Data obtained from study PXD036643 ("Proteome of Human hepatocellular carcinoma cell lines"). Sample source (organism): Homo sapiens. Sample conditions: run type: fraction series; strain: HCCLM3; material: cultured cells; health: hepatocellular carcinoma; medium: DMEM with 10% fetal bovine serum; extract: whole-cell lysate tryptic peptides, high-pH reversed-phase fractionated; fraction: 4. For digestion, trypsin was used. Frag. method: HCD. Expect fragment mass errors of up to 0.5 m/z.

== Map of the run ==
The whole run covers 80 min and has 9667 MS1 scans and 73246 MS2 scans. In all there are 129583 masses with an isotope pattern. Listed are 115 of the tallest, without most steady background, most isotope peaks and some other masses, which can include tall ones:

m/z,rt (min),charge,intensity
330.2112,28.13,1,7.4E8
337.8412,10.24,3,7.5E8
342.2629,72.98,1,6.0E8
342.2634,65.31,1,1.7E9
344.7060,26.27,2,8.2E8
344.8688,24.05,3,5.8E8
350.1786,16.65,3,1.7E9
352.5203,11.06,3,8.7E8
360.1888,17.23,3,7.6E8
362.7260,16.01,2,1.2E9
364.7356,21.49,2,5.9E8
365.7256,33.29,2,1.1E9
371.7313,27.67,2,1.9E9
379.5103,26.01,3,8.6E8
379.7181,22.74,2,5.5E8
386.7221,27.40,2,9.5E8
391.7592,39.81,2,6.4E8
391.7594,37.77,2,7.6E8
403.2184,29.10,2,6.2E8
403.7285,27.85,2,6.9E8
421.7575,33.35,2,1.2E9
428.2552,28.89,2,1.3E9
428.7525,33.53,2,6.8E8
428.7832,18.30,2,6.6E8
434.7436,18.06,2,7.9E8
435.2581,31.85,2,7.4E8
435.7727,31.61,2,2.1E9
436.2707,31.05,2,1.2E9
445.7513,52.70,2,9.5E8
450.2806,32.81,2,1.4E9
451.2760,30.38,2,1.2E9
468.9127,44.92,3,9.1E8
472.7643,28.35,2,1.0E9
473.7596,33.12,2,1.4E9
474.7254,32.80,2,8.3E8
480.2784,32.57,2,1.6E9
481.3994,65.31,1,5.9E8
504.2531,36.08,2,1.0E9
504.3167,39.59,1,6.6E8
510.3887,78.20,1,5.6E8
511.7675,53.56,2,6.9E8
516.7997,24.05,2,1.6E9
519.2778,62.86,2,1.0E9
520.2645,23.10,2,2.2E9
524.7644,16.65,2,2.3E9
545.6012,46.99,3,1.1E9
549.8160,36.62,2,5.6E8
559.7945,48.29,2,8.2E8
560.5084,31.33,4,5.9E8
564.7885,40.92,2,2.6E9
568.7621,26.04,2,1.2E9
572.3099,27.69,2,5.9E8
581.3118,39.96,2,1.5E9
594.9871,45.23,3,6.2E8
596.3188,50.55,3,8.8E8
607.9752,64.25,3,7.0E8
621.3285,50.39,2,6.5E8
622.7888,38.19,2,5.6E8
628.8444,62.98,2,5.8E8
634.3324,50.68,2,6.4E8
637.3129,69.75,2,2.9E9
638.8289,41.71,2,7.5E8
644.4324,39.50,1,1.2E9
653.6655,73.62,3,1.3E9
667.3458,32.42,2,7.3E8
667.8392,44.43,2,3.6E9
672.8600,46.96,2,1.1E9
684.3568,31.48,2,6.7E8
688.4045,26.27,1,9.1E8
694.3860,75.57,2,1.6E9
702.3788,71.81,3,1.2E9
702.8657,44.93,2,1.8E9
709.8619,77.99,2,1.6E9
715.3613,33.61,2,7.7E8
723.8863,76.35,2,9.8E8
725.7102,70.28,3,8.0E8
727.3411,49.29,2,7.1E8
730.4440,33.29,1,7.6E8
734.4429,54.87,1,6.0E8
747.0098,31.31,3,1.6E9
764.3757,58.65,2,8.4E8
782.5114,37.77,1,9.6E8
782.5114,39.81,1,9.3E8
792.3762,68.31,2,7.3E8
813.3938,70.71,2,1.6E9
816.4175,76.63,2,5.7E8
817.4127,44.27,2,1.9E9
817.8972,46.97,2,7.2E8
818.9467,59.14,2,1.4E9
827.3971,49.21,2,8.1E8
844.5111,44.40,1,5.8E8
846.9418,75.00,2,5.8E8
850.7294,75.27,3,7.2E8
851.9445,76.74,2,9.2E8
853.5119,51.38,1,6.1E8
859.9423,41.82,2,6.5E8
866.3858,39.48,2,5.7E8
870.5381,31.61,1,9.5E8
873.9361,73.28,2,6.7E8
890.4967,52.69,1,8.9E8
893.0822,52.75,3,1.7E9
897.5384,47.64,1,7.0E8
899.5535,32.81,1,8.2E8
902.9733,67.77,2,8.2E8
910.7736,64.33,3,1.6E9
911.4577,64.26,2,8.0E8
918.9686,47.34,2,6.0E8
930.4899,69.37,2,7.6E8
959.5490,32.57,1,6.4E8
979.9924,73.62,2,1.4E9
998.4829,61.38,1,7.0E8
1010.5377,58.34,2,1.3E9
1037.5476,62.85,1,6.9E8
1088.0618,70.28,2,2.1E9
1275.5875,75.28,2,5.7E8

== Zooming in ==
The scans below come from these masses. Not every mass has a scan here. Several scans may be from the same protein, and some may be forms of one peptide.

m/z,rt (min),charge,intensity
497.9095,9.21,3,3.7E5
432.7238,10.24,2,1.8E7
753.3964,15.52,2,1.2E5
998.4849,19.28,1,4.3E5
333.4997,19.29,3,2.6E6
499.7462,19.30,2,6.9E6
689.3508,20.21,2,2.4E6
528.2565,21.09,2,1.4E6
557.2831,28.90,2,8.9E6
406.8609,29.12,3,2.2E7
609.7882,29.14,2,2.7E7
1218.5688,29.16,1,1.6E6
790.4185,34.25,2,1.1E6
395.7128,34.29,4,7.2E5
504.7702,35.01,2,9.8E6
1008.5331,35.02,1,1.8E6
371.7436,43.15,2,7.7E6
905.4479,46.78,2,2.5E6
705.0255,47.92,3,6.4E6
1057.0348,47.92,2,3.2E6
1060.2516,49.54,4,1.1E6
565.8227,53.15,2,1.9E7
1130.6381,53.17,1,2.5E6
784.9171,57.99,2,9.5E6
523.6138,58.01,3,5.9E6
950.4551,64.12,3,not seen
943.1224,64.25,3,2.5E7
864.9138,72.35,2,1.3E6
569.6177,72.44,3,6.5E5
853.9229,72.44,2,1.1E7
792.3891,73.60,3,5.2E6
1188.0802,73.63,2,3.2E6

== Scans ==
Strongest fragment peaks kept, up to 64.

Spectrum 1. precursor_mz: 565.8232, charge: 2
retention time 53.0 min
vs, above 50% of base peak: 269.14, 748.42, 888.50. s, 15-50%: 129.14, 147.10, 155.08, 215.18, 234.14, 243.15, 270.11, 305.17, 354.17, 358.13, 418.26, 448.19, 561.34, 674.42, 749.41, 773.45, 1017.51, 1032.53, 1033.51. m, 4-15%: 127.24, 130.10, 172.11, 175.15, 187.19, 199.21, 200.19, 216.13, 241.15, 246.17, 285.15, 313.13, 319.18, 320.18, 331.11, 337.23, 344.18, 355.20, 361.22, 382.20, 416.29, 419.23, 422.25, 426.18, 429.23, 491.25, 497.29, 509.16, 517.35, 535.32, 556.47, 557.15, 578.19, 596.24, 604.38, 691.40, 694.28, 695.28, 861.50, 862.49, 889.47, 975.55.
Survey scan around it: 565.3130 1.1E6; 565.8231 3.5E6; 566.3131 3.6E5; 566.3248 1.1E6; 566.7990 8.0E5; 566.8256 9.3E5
Call: IEDVLLSSVR 99%
Explained peaks: 175.15 [y(1)]; 361.22 [y(3)]; 448.19 [y(4)]; 561.34 [y(5)]; 674.42 [y(6)]; 773.45 [y(7)]; 888.50 [y(8)]; 1017.51 [y(9)]; 509.16 [y(9)++]; 243.15 [b(2)]; 358.13 [b(3)]; 344.18 [y(3)-NH3]; 215.18 [a(2)]; 429.23 [a(4)]; 889.47 [y(8) 13C]

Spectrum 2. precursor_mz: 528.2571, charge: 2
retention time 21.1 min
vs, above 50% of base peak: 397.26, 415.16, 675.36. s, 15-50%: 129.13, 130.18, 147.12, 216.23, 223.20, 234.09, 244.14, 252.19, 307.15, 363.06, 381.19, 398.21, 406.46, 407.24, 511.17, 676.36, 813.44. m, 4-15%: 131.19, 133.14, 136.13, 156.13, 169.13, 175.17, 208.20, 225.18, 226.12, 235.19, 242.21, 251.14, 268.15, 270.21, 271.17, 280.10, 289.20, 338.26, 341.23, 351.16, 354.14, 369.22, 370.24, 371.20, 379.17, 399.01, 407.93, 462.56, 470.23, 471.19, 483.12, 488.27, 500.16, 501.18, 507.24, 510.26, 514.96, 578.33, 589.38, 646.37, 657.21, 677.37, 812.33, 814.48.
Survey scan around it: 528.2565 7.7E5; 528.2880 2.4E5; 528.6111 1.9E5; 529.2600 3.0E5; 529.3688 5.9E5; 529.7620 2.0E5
Call: GWHPATVC[Carbamidomethyl]K 99%
Explained peaks: 147.12 [y(1)]; 307.15 [y(2)]; 507.24 [y(4)]; 578.33 [y(5)]; 675.36 [y(6)]; 338.26 [y(6)++]; 812.33 [y(7)]; 244.14 [b(2)]; 381.19 [b(3)]; 129.13 [y(1)-H2O]; 289.20 [y(2)-H2O]; 226.12 [b(2)-H2O]

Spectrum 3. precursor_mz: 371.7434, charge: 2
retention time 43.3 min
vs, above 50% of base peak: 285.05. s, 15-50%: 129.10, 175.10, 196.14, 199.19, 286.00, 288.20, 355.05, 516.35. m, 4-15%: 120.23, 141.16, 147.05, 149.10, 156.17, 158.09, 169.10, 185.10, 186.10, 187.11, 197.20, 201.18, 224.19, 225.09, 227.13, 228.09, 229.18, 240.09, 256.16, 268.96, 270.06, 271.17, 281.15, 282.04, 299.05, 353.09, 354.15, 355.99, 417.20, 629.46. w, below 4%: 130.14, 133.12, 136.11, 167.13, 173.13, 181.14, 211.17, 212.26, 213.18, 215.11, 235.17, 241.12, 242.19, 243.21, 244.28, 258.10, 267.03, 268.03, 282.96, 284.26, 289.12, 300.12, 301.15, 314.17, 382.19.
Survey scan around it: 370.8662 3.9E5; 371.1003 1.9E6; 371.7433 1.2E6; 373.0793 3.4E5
Call: unknown

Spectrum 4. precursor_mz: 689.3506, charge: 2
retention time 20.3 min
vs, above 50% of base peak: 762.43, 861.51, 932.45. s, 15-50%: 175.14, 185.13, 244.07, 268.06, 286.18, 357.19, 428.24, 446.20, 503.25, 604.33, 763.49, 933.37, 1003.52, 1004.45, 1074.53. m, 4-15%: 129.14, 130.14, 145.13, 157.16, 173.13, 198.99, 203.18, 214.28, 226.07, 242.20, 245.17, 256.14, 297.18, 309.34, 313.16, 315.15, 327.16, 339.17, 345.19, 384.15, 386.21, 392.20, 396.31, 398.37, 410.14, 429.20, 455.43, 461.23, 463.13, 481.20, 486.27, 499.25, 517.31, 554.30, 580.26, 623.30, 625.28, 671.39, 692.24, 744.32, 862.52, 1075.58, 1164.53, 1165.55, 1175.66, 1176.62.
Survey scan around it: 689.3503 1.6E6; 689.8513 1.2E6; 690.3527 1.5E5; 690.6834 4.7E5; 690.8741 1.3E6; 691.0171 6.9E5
Call: TTTAAAVASTGPSSR 99%
Explained peaks: 503.25 [y(5)]; 604.33 [y(6)]; 762.43 [y(8)]; 861.51 [y(9)]; 932.45 [y(10)]; 1003.52 [y(11)]; 1074.53 [y(12)]; 1175.66 [y(13)]; 203.18 [b(2)]; 517.31 [b(6)]; 157.16 [y(1)-H2O]; 244.07 [y(2)-H2O]; 486.27 [y(5)-NH3]; 744.32 [y(8)-H2O]; 185.13 [b(2)-H2O]; 286.18 [b(3)-H2O]; 357.19 [b(4)-H2O]; 499.25 [b(6)-H2O]; 175.14 [y(1) or a(2)]; 428.24 [b(5)-H2O or y(4)-H2O]; 446.20 [y(4) or b(5)]; 763.49 [y(8) 13C]; 862.52 [y(9) 13C]; 933.37 [y(10) 13C]; 1004.45 [y(11) 13C]; 1075.58 [y(12) 13C]; 1176.62 [y(13) 13C]

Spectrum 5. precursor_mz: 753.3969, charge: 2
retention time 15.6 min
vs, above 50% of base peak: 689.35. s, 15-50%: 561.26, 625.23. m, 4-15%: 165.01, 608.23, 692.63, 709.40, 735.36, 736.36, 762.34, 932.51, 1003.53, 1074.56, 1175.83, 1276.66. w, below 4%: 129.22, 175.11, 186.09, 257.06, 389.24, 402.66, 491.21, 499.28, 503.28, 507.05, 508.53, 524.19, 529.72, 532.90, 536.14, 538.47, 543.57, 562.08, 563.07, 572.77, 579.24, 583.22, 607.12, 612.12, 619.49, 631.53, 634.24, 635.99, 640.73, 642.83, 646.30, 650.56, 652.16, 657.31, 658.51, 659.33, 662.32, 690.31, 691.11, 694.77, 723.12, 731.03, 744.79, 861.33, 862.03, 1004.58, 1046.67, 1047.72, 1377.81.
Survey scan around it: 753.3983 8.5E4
Relative to scan 4, this peptide measures about 128.09 Da heavier. Recurring here: scan 4's y(8), y(10) and y(12).
Call: KTTTAAAVASTGPSSR 99%
Explained peaks: 175.11 [y(1)]; 762.34 [y(8)]; 932.51 [y(10)]; 1074.56 [y(12)]; 1276.66 [y(14)]; 1377.81 [y(15)]; 689.35 [y(15)++]; 1003.53 [y(11) or b(11)]

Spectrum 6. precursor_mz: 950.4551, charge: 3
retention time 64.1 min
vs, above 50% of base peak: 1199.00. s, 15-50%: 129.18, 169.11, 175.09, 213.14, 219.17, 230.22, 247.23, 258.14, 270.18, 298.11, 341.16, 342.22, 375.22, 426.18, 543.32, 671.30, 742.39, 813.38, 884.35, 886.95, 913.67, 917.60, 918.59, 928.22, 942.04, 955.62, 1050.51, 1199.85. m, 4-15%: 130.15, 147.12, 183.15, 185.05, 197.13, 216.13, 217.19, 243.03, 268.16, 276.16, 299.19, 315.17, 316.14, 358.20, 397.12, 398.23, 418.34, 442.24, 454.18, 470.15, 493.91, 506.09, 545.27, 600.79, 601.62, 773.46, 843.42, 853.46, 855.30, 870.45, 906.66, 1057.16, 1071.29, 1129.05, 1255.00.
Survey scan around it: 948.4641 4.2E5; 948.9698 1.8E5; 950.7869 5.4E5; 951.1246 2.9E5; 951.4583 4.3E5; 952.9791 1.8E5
Call: AGPDLPSLPSHALEDEGWAAAAPSPGSAR with a sodium ion in place of a proton (+21.982 Da); the site is not settled 40%
Explained peaks: 175.09 [y(1)]; 671.30 [y(7)]; 742.39 [y(8)]; 813.38 [y(9)]; 884.35 [y(10)]; 955.62 [y(11)]; 1199.00 [y(24)++]; 1255.00 [y(25)++]; 129.18 [b(2)]; 341.16 [b(4)]; 454.18 [b(5)]; 855.30 [b(17)++]; 315.17 [y(3)-H2O]

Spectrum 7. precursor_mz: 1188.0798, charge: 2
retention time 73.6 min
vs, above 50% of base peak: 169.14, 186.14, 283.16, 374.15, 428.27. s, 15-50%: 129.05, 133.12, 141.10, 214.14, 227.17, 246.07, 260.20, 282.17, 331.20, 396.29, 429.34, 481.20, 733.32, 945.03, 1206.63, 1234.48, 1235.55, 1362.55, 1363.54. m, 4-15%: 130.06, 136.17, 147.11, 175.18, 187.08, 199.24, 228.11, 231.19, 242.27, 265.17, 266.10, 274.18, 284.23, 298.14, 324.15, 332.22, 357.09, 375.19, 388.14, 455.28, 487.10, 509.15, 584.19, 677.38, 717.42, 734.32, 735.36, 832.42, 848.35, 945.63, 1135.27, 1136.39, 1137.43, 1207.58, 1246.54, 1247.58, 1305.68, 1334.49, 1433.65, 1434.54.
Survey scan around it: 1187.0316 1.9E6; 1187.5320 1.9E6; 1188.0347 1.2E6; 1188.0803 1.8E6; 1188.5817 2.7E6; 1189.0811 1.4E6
Call: NVC[Carbamidomethyl]LPPEMEVALTEDQVPALK and a sodium ion in place of a proton (+21.982 Da), position not fixed by the fragments 90%
Explained peaks: 147.11 [y(1)]; 260.20 [y(2)]; 331.20 [y(3)]; 428.27 [y(4)]; 1206.63 [y(11)]; 1305.68 [y(12)]; 717.42 [y(13)++]; 945.03 [y(17)++]; 214.14 [b(2)]; 374.15 [b(3)]; 487.10 [b(4)]; 584.19 [b(5)]; 129.05 [y(1)-H2O]; 242.27 [y(2)-H2O]; 357.09 [b(3)-NH3]; 186.14 [a(2)]; 375.19 [b(3) 13C]; 429.34 [y(4) 13C]; 1207.58 [y(11) 13C]

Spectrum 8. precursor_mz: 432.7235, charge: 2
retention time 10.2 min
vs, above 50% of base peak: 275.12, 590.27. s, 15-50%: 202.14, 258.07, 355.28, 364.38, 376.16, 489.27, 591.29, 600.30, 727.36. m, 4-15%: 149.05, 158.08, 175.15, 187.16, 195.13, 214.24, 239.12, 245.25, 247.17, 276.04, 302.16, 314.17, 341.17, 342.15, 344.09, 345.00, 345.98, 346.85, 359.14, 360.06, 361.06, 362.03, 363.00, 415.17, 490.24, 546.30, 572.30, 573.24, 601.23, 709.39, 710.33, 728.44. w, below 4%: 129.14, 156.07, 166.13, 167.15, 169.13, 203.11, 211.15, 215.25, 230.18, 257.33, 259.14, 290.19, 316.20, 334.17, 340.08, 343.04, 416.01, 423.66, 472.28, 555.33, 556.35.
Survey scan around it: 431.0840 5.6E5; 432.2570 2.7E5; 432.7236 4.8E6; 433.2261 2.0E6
Call: no reliable match

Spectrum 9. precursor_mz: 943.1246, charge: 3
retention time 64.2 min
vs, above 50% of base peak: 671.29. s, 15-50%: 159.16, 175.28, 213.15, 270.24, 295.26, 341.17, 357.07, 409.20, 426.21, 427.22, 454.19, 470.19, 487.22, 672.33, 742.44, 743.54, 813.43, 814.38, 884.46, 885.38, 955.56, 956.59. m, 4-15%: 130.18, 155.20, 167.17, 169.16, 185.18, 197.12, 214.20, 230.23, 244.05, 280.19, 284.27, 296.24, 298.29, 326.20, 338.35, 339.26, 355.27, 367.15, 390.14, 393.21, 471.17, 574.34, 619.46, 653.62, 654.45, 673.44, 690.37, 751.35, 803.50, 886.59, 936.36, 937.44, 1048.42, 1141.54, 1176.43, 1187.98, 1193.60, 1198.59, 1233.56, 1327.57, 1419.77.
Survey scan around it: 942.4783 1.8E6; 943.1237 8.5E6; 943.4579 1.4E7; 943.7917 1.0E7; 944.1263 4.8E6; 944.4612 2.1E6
Call: AGPDLPSLPSHALEDEGWAAAAPSPGSAR 99%
Explained peaks: 175.28 [y(1)]; 167.17 [y(3)++]; 390.14 [y(4)]; 487.22 [y(5)]; 244.05 [y(5)++]; 574.34 [y(6)]; 671.29 [y(7)]; 742.44 [y(8)]; 813.43 [y(9)]; 884.46 [y(10)]; 955.56 [y(11)]; 1141.54 [y(12)]; 1198.59 [y(13)]; 1327.57 [y(14)]; 1187.98 [y(24)++]; 341.17 [b(4)]; 454.19 [b(5)]; 751.35 [b(8)]; 470.19 [y(5)-NH3]; 426.21 [a(5)]; 159.16 [immonium W]; 672.33 [y(7) 13C]; 743.54 [y(8) 13C]; 814.38 [y(9) 13C]; 885.38 [y(10) 13C]; 956.59 [y(11) 13C]

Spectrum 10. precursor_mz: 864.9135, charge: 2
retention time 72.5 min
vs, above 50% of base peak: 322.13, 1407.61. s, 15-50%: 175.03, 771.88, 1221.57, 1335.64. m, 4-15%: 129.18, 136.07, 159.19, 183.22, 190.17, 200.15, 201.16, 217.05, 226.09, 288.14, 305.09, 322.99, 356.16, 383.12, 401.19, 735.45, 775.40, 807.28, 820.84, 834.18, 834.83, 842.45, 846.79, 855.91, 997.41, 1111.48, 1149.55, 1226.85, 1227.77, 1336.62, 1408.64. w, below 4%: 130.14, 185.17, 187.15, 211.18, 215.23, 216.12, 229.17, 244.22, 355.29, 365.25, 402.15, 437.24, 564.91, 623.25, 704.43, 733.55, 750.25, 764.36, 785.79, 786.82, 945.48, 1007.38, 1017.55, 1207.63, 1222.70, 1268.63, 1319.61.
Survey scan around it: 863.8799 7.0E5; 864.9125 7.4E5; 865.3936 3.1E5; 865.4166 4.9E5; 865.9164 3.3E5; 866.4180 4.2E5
Call: ADLTAEMISAPLGDFR, carrying a sodium ion in place of a proton (+21.982 Da) at an undetermined site 90%
Explained peaks: 175.03 [y(1)]; 322.13 [y(2)]; 437.24 [y(3)]; 704.43 [y(6)]; 775.40 [y(7)]; 771.88 [y(14)++]; 187.15 [b(2)]; 401.19 [b(4)]; 623.25 [b(6)]; 1407.61 [b(14)]; 305.09 [y(2)-NH3]; 383.12 [b(4)-H2O]; 1007.38 [b(10)-H2O]; 159.19 [a(2)]; 997.41 [a(10)]; 855.91 [prec-H2O++]; 1408.64 [b(14) 13C]

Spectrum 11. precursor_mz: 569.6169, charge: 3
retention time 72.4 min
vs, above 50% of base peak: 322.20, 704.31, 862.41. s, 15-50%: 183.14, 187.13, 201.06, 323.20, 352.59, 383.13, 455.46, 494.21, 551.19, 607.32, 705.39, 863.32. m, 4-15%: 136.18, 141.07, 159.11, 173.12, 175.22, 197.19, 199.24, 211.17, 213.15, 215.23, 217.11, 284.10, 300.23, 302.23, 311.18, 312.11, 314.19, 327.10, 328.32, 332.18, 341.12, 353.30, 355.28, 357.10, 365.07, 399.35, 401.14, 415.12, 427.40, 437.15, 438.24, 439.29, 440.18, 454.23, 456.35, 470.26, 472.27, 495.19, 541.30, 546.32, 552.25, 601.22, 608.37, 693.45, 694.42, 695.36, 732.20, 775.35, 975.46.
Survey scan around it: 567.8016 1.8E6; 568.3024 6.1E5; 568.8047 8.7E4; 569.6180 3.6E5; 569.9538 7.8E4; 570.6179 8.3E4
Against scan 10, the neutral mass is about 21.98 Da lighter. Recurring here: that scan's b(2), b(4), y(1), y(2), y(3), y(6) and y(7). Moved by the same mass: that scan's b(6) to 601.22.
Call: ADLTAEMISAPLGDFR 99%
Explained peaks: 175.22 [y(1)]; 322.20 [y(2)]; 437.15 [y(3)]; 494.21 [y(4)]; 607.32 [y(5)]; 704.31 [y(6)]; 352.59 [y(6)++]; 775.35 [y(7)]; 862.41 [y(8)]; 975.46 [y(9)]; 187.13 [b(2)]; 300.23 [b(3)]; 401.14 [b(4)]; 472.27 [b(5)]; 601.22 [b(6)]; 732.20 [b(7)]; 693.45 [b(14)++]; 383.13 [b(4)-H2O]; 454.23 [b(5)-H2O]; 159.11 [a(2)]; 495.19 [y(4) 13C]; 608.37 [y(5) 13C]; 705.39 [y(6) 13C]; 863.32 [y(8) 13C]

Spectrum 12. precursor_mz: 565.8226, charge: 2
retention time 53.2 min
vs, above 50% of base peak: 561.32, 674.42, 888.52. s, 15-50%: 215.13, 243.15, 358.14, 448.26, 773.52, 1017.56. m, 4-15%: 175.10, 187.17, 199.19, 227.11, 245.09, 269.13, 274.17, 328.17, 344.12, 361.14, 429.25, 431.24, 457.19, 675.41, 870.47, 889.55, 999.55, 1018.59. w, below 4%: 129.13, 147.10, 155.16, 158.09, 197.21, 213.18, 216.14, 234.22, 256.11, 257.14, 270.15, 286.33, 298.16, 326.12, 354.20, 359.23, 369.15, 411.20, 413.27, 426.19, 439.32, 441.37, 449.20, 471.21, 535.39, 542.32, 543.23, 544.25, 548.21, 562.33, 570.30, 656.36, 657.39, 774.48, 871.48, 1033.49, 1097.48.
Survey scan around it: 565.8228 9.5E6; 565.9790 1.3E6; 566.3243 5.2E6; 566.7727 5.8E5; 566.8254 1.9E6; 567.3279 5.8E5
Same precursor as scan 1 and at about the same time. The peaks in common include that scan's y(1), y(3), y(4), y(5), y(6), y(7), y(8) and y(9).
Call: IEDVLLSSVR 99%
Explained peaks: 175.10 [y(1)]; 274.17 [y(2)]; 361.14 [y(3)]; 448.26 [y(4)]; 561.32 [y(5)]; 674.42 [y(6)]; 773.52 [y(7)]; 888.52 [y(8)]; 1017.56 [y(9)]; 243.15 [b(2)]; 358.14 [b(3)]; 457.19 [b(4)]; 570.30 [b(5)]; 158.09 [y(1)-NH3]; 256.11 [y(2)-H2O]; 257.14 [y(2)-NH3]; 344.12 [y(3)-NH3]; 431.24 [y(4)-NH3]; 543.23 [y(5)-H2O]; 544.25 [y(5)-NH3]; 656.36 [y(6)-H2O]; 657.39 [y(6)-NH3]; 870.47 [y(8)-H2O]; 999.55 [y(9)-H2O]; 439.32 [b(4)-H2O]; 215.13 [a(2)]; 429.25 [a(4)]; 542.32 [a(5)]; 359.23 [b(3) 13C]; 449.20 [y(4) 13C]; 562.33 [y(5) 13C]; 675.41 [y(6) 13C]; 774.48 [y(7) 13C]; 889.55 [y(8) 13C]; 1018.59 [y(9) 13C]

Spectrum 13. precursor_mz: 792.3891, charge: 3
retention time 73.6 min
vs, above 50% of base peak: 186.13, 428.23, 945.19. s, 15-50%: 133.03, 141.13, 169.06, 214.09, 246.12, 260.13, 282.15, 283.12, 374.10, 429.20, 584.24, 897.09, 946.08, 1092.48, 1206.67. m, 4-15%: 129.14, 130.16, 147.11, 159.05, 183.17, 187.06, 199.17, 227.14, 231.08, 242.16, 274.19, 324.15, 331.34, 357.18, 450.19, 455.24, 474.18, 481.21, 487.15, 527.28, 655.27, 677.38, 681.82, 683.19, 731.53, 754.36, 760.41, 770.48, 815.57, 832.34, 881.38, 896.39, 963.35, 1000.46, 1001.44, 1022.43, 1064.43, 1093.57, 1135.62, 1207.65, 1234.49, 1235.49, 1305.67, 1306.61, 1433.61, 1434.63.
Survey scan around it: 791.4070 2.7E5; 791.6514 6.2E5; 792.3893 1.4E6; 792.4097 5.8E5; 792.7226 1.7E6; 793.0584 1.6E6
Call: unidentified

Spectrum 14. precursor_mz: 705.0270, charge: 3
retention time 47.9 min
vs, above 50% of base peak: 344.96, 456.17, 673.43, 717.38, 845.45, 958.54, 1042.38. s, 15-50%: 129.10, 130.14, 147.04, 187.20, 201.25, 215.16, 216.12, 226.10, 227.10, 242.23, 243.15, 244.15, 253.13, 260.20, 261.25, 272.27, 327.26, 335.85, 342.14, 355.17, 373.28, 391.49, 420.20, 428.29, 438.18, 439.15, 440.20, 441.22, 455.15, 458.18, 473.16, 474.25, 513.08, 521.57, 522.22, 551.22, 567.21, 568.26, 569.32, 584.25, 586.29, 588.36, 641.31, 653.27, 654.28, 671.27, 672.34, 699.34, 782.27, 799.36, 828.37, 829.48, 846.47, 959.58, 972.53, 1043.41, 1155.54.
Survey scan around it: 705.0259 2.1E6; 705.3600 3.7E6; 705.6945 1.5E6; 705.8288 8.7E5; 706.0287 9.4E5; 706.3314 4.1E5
Call: FGHNQSQQDILQENTILK 99%
Explained peaks: 147.04 [y(1)]; 260.20 [y(2)]; 373.28 [y(3)]; 588.36 [y(5)]; 717.38 [y(6)]; 845.45 [y(7)]; 958.54 [y(8)]; 342.14 [b(3)]; 456.17 [b(4)]; 584.25 [b(5)]; 671.27 [b(6)]; 799.36 [b(7)]; 1042.38 [b(9)]; 521.57 [b(9)++]; 1155.54 [b(10)]; 129.10 [y(1)-H2O]; 242.23 [y(2)-H2O]; 355.17 [y(3)-H2O]; 438.18 [b(4)-H2O]; 567.21 [b(5)-NH3]; 653.27 [b(6)-H2O]; 654.28 [b(6)-NH3]; 782.27 [b(7)-NH3]; 187.20 [y(3)++ or b(2)-H2O]; 846.47 [y(7) 13C]; 959.58 [y(8) 13C]; 1043.41 [b(9) 13C]

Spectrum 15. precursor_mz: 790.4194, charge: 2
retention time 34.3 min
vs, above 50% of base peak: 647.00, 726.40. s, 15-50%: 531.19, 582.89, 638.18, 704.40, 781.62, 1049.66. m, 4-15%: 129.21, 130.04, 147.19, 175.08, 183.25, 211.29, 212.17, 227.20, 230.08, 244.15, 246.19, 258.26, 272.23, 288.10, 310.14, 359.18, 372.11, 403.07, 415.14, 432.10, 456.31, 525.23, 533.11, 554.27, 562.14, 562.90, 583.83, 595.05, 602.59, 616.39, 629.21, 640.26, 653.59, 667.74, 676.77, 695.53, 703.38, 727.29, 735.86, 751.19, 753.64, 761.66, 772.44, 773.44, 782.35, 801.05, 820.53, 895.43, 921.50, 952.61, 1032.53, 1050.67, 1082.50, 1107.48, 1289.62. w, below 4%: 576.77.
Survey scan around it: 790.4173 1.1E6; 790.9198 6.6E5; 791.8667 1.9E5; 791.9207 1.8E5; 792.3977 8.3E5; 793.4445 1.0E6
Call: GDDSRPGPWRPLVK 99%
Explained peaks: 147.19 [y(1)]; 246.19 [y(2)]; 359.18 [y(3)]; 456.31 [y(4)]; 952.61 [y(8)]; 1049.66 [y(9)]; 525.23 [y(9)++]; 647.00 [y(11)++]; 704.40 [y(12)++]; 288.10 [b(3)]; 531.19 [b(5)]; 782.35 [b(8)]; 129.21 [y(1)-H2O]; 1032.53 [y(9)-NH3]; 1107.48 [b(10)-NH3]; 781.62 [prec-H2O++]; 1050.67 [y(9) 13C]

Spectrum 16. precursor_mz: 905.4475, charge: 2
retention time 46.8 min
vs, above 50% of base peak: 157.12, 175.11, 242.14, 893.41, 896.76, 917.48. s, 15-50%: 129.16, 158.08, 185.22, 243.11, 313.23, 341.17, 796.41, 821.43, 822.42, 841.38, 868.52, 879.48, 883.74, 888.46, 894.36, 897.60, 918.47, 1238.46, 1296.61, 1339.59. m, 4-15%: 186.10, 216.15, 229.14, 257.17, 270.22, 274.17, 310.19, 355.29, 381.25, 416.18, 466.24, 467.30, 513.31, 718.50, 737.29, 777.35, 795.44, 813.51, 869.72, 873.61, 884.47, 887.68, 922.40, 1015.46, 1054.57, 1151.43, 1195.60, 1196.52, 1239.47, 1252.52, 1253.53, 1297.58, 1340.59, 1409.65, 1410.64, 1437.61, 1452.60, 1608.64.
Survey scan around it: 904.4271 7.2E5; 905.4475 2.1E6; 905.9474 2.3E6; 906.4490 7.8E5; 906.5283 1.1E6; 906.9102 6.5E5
Call: AIGVLTSGGDAQGMNAAVR plus a sodium ion in place of a proton (+21.982 Da), site not determined 90%
Explained peaks: 175.11 [y(1)]; 274.17 [y(2)]; 416.18 [y(4)]; 718.50 [y(7)]; 917.48 [y(9)]; 1054.57 [y(10)]; 813.51 [y(17)++]; 185.22 [b(2)]; 242.14 [b(3)]; 341.17 [b(4)]; 893.41 [b(10)]; 257.17 [y(2)-NH3]; 513.31 [y(5)-NH3]; 1339.59 [y(14)-NH3]; 1452.60 [y(15)-NH3]; 313.23 [a(4)]; 157.12 [a(2) or y(1)-H2O]; 896.76 [prec-H2O++]; 894.36 [b(10) 13C]; 918.47 [y(9) 13C]; 1340.59 [y(14)-NH3 13C]

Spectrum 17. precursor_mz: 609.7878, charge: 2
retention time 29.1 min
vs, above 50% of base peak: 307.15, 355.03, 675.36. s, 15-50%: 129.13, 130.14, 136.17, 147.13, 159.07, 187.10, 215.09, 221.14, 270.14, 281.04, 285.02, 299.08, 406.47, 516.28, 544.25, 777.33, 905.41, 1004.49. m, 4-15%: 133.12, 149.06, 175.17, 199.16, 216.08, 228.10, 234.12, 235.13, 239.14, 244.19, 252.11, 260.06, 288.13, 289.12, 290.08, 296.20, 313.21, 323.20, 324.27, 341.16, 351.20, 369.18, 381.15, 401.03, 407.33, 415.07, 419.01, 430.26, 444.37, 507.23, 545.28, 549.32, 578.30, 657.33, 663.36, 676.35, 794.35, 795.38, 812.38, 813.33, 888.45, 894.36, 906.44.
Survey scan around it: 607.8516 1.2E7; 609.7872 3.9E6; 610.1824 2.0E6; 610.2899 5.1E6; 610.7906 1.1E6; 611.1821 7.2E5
Compared with scan 2, the neutral mass is about 163.06 Da heavier. Recurring here: scan 2's y(1), y(2), y(4), y(5), y(6) and y(7). Moved by the same mass: that scan's b(3) to 544.25 (b(4) here).
Call: YGWHPATVC[Carbamidomethyl]K 99%
Explained peaks: 147.13 [y(1)]; 307.15 [y(2)]; 507.23 [y(4)]; 578.30 [y(5)]; 675.36 [y(6)]; 812.38 [y(7)]; 221.14 [b(2)]; 544.25 [b(4)]; 813.33 [b(7)]; 129.13 [y(1)-H2O]; 289.12 [y(2)-H2O]; 657.33 [y(6)-H2O]; 894.36 [b(8)-H2O]; 516.28 [a(4)]; 795.38 [b(7)-H2O or y(7)-NH3]; 159.07 [immonium W]; 545.28 [b(4) 13C]; 676.35 [y(6) 13C]

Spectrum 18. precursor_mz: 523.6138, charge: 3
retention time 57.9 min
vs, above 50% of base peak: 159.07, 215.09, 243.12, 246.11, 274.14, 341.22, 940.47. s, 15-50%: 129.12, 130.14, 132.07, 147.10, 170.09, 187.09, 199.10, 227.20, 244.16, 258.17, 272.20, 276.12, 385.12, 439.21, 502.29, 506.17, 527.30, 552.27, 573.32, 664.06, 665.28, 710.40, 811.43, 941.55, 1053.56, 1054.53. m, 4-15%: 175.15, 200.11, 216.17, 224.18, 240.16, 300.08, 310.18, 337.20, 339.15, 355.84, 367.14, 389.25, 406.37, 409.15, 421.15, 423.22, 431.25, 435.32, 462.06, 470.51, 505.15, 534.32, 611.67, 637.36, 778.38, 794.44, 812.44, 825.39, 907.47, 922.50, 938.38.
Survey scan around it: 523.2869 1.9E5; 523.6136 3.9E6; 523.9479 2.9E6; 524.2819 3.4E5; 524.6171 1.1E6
Call: IESWLETHALLEK 99%
Explained peaks: 147.10 [y(1)]; 276.12 [y(2)]; 389.25 [y(3)]; 502.29 [y(4)]; 573.32 [y(5)]; 710.40 [y(6)]; 355.84 [y(6)++]; 811.43 [y(7)]; 406.37 [y(7)++]; 940.47 [y(8)]; 1053.56 [y(9)]; 527.30 [y(9)++]; 664.06 [y(11)++]; 243.12 [b(2)]; 534.32 [b(9)++]; 129.12 [y(1)-H2O]; 794.44 [y(7)-NH3]; 922.50 [y(8)-H2O]; 421.15 [b(7)-H2O++]; 215.09 [a(2)]; 159.07 [immonium W]; 812.44 [y(7) 13C]; 941.55 [y(8) 13C]; 1054.53 [y(9) 13C]

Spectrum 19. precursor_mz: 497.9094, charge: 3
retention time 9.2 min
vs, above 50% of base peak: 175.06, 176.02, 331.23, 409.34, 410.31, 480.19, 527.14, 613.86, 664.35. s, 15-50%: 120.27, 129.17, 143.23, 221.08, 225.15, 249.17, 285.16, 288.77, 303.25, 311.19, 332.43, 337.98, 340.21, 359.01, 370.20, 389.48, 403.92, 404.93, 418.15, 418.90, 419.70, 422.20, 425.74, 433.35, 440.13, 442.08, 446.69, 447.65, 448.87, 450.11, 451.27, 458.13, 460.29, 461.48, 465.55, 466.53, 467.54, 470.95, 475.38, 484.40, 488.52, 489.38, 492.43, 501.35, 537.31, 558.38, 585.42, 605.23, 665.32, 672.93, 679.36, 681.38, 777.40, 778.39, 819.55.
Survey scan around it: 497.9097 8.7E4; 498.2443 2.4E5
Call: FTQNSHLHSHQR 99%
Explained peaks: 175.06 [y(1)]; 303.25 [y(2)]; 440.13 [y(3)]; 527.14 [y(4)]; 664.35 [y(5)]; 777.40 [y(6)]; 389.48 [y(6)++]; 458.13 [y(7)++]; 501.35 [y(8)++]; 558.38 [y(9)++]; 672.93 [y(11)++]; 249.17 [b(2)]; 285.16 [y(2)-H2O]; 422.20 [y(3)-H2O]; 221.08 [a(2)]; 448.87 [y(7)-H2O++ or y(11)+++]; 665.32 [y(5) 13C]

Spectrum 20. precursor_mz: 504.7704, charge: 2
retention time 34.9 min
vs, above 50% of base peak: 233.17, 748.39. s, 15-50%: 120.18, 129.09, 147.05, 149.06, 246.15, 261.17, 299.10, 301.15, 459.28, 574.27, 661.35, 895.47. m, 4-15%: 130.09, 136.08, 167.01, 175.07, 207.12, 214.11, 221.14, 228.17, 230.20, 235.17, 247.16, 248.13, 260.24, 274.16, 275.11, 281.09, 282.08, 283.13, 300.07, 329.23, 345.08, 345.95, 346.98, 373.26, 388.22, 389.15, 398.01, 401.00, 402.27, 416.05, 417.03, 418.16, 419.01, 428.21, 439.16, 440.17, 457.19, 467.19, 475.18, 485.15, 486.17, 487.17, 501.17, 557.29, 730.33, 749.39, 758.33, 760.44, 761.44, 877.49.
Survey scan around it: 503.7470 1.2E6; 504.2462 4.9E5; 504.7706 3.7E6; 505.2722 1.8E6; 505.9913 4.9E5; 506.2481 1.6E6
Call: IFSLEGTNK 90%
Explained peaks: 147.05 [y(1)]; 661.35 [y(6)]; 748.39 [y(7)]; 895.47 [y(8)]; 129.09 [y(1)-H2O]; 402.27 [y(4)-NH3]; 877.49 [y(8)-H2O]; 233.17 [a(2)]; 261.17 [y(2) or b(2)]; 730.33 [y(7)-H2O or b(7)-H2O]; 120.18 [immonium F]; 749.39 [y(7) 13C]

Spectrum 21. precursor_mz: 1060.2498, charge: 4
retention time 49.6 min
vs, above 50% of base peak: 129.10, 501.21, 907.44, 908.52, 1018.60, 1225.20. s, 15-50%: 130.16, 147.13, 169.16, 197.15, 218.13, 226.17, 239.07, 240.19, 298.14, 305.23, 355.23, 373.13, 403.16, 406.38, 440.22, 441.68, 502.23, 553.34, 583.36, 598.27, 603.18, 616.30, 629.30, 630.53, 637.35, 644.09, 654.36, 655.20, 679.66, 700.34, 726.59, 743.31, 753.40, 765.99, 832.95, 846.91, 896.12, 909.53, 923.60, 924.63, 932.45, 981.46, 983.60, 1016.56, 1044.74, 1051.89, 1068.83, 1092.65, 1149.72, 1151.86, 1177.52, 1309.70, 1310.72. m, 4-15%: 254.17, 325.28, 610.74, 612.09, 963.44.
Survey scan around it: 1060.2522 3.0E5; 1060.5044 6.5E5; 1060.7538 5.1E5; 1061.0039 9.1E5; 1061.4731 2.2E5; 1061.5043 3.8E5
Call: KEDKPEGQS[Phospho]PVKAEWPSETPVLC[Carbamidomethyl]QQC[Carbamidomethyl]GGKPGVTFTSAK 85%
Explained peaks: 147.13 [y(1)]; 218.13 [y(2)]; 305.23 [y(3)]; 406.38 [y(4)]; 553.34 [y(5)]; 654.36 [y(6)]; 753.40 [y(7)]; 907.44 [y(9)]; 1092.65 [y(11)]; 1149.72 [y(12)]; 1309.70 [y(13)]; 1225.20 [y(23)++]; 373.13 [b(3)]; 501.21 [b(4)]; 598.27 [b(5)]; 1051.89 [b(18)++]; 129.10 [y(1)-H2O]; 637.35 [y(6)-NH3]; 981.46 [b(9)-H3PO4]; 1177.52 [b(11)-H3PO4]; 846.91 [b(15)-H3PO4++]; 1151.86 [b(21)-H3PO4++]; 355.23 [b(3)-H2O or b(6)-H2O++]; 1068.83 [y(20)++ or b(28)+++]; 502.23 [b(4) 13C]; 908.52 [y(9) 13C]; 1310.72 [y(13) 13C]

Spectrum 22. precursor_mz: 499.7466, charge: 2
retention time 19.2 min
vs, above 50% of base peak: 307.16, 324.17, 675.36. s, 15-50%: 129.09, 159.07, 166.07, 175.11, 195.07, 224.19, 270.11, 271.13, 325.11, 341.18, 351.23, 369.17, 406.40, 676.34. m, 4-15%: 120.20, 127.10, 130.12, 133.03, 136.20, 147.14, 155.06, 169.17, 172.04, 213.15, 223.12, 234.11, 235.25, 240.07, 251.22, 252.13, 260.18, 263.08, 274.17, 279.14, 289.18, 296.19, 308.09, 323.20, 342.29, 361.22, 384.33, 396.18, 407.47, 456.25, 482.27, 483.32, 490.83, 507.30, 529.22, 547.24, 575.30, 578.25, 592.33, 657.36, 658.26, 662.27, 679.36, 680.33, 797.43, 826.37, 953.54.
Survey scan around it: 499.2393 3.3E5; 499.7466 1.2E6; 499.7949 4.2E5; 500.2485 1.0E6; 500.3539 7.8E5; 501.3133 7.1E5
Against scan 2, the neutral mass is about 57.02 Da lighter. Recurring here: scan 2's y(1), y(2), y(4), y(5) and y(6). Moved by the same mass: that scan's b(3) to 324.17 (b(2) here).
Call: WHPATVC[Carbamidomethyl]K 99%
Explained peaks: 147.14 [y(1)]; 307.16 [y(2)]; 507.30 [y(4)]; 578.25 [y(5)]; 675.36 [y(6)]; 324.17 [b(2)]; 129.09 [y(1)-H2O]; 289.18 [y(2)-H2O]; 657.36 [y(6)-H2O]; 575.30 [b(5)-H2O]; 296.19 [a(2)]; 490.83 [prec-H2O++]; 676.34 [y(6) 13C]

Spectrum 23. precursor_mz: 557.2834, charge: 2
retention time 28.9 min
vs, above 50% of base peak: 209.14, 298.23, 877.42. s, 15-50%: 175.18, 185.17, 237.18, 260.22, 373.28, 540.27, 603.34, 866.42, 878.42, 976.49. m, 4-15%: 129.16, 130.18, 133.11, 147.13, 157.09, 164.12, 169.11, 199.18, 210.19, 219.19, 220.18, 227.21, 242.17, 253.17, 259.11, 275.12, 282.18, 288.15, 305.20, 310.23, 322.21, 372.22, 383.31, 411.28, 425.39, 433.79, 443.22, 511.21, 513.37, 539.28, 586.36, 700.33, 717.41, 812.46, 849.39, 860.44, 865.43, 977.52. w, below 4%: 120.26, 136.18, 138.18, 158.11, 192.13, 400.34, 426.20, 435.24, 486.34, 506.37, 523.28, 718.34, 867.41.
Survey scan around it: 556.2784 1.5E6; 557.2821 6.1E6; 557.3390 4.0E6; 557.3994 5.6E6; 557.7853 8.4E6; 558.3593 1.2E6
Call: HVC[Carbamidomethyl]NPAIFR 99%
Explained peaks: 175.18 [y(1)]; 322.21 [y(2)]; 435.24 [y(3)]; 506.37 [y(4)]; 603.34 [y(5)]; 717.41 [y(6)]; 877.42 [y(7)]; 976.49 [y(8)]; 237.18 [b(2)]; 511.21 [b(4)]; 157.09 [y(1)-H2O]; 305.20 [y(2)-NH3]; 586.36 [y(5)-NH3]; 700.33 [y(6)-NH3]; 860.44 [y(7)-NH3]; 219.19 [b(2)-H2O]; 209.14 [a(2)]; 718.34 [y(6) 13C]; 878.42 [y(7) 13C]; 977.52 [y(8) 13C]

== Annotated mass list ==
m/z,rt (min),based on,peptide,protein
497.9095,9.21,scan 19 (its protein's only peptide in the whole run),FTQNSHLHSHQR,ZNF224 (rests on one peptide)
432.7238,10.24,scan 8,unassigned,-
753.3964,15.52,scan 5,KTTTAAAVASTGPSSR,MAP4
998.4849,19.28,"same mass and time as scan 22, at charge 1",WHPATVC[Carbamidomethyl]K,SMAD2 (or a close relative)
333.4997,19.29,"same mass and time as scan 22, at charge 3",WHPATVC[Carbamidomethyl]K,SMAD2 (or a close relative)
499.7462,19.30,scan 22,WHPATVC[Carbamidomethyl]K,SMAD2 (or a close relative)
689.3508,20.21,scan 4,TTTAAAVASTGPSSR,MAP4
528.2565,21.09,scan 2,GWHPATVC[Carbamidomethyl]K,SMAD2 (or a close relative)
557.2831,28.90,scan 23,HVC[Carbamidomethyl]NPAIFR,ETNK1
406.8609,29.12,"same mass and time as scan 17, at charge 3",YGWHPATVC[Carbamidomethyl]K,SMAD2 (or a close relative)
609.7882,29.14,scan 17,YGWHPATVC[Carbamidomethyl]K,SMAD2 (or a close relative)
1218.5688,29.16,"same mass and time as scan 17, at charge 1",YGWHPATVC[Carbamidomethyl]K,SMAD2 (or a close relative)
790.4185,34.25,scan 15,GDDSRPGPWRPLVK,EIF3A
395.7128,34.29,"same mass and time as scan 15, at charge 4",GDDSRPGPWRPLVK,EIF3A
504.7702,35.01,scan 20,IFSLEGTNK,-
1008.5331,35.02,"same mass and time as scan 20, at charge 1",IFSLEGTNK,-
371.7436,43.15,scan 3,unassigned,-
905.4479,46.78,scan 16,AIGVLTSGGDAQGMNAAVR with a sodium ion in place of a proton (+21.982 Da) (unlocalised),PFKL (or a close relative)
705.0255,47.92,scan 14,FGHNQSQQDILQENTILK,TLK1 (or a close relative)
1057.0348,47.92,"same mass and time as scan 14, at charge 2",FGHNQSQQDILQENTILK,TLK1 (or a close relative)
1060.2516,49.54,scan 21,KEDKPEGQS[Phospho]PVKAEWPSETPVLC[Carbamidomethyl]QQC[Carbamidomethyl]GGKPGVTFTSAK,UBE2O
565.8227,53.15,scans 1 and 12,IEDVLLSSVR,PDCL3
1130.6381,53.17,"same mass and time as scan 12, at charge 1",IEDVLLSSVR,PDCL3
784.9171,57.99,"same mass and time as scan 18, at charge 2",IESWLETHALLEK,UBE2O
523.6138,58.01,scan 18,IESWLETHALLEK,UBE2O
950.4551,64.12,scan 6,AGPDLPSLPSHALEDEGWAAAAPSPGSAR + a sodium ion in place of a proton (+21.982 Da) (site open) (only a guess),"CDC42EP4, if the peptide is right"
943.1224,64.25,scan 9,AGPDLPSLPSHALEDEGWAAAAPSPGSAR,CDC42EP4
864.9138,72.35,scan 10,"ADLTAEMISAPLGDFR, carrying a sodium ion in place of a proton (+21.982 Da) at an undetermined site",CDC42EP4
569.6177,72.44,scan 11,ADLTAEMISAPLGDFR,CDC42EP4
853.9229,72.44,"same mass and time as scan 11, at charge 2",ADLTAEMISAPLGDFR,CDC42EP4
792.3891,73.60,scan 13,unassigned,-
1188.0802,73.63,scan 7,NVC[Carbamidomethyl]LPPEMEVALTEDQVPALK + a sodium ion in place of a proton (+21.982 Da) (site open),MAP4

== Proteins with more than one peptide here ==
- Scans 2, 17 and 22: 3 peptides of Mothers against decapentaplegic homolog 2 (SMAD2, Q15796). These scans cover residues 366-375 of its 467 residues. Each could also come from a close relative.
- Scans 4, 5 and 7: 3 peptides of Microtubule-associated protein 4 (MAP4, P27816). These scans cover residues 533-553 and 809-824 of its 1152 residues.
- Scans 9, 10 and 11: 2 peptides of Cdc42 effector protein 4 (CDC42EP4, Q9H3Q1). These scans cover residues 20-35 and 269-297 of its 356 residues. Scan 6 may belong here too.
- Scans 18 and 21: 2 peptides of (E3-independent) E2 ubiquitin-conjugating enzyme (UBE2O, Q9C0C9). These scans cover residues 888-925 and 1142-1154 of its 1292 residues.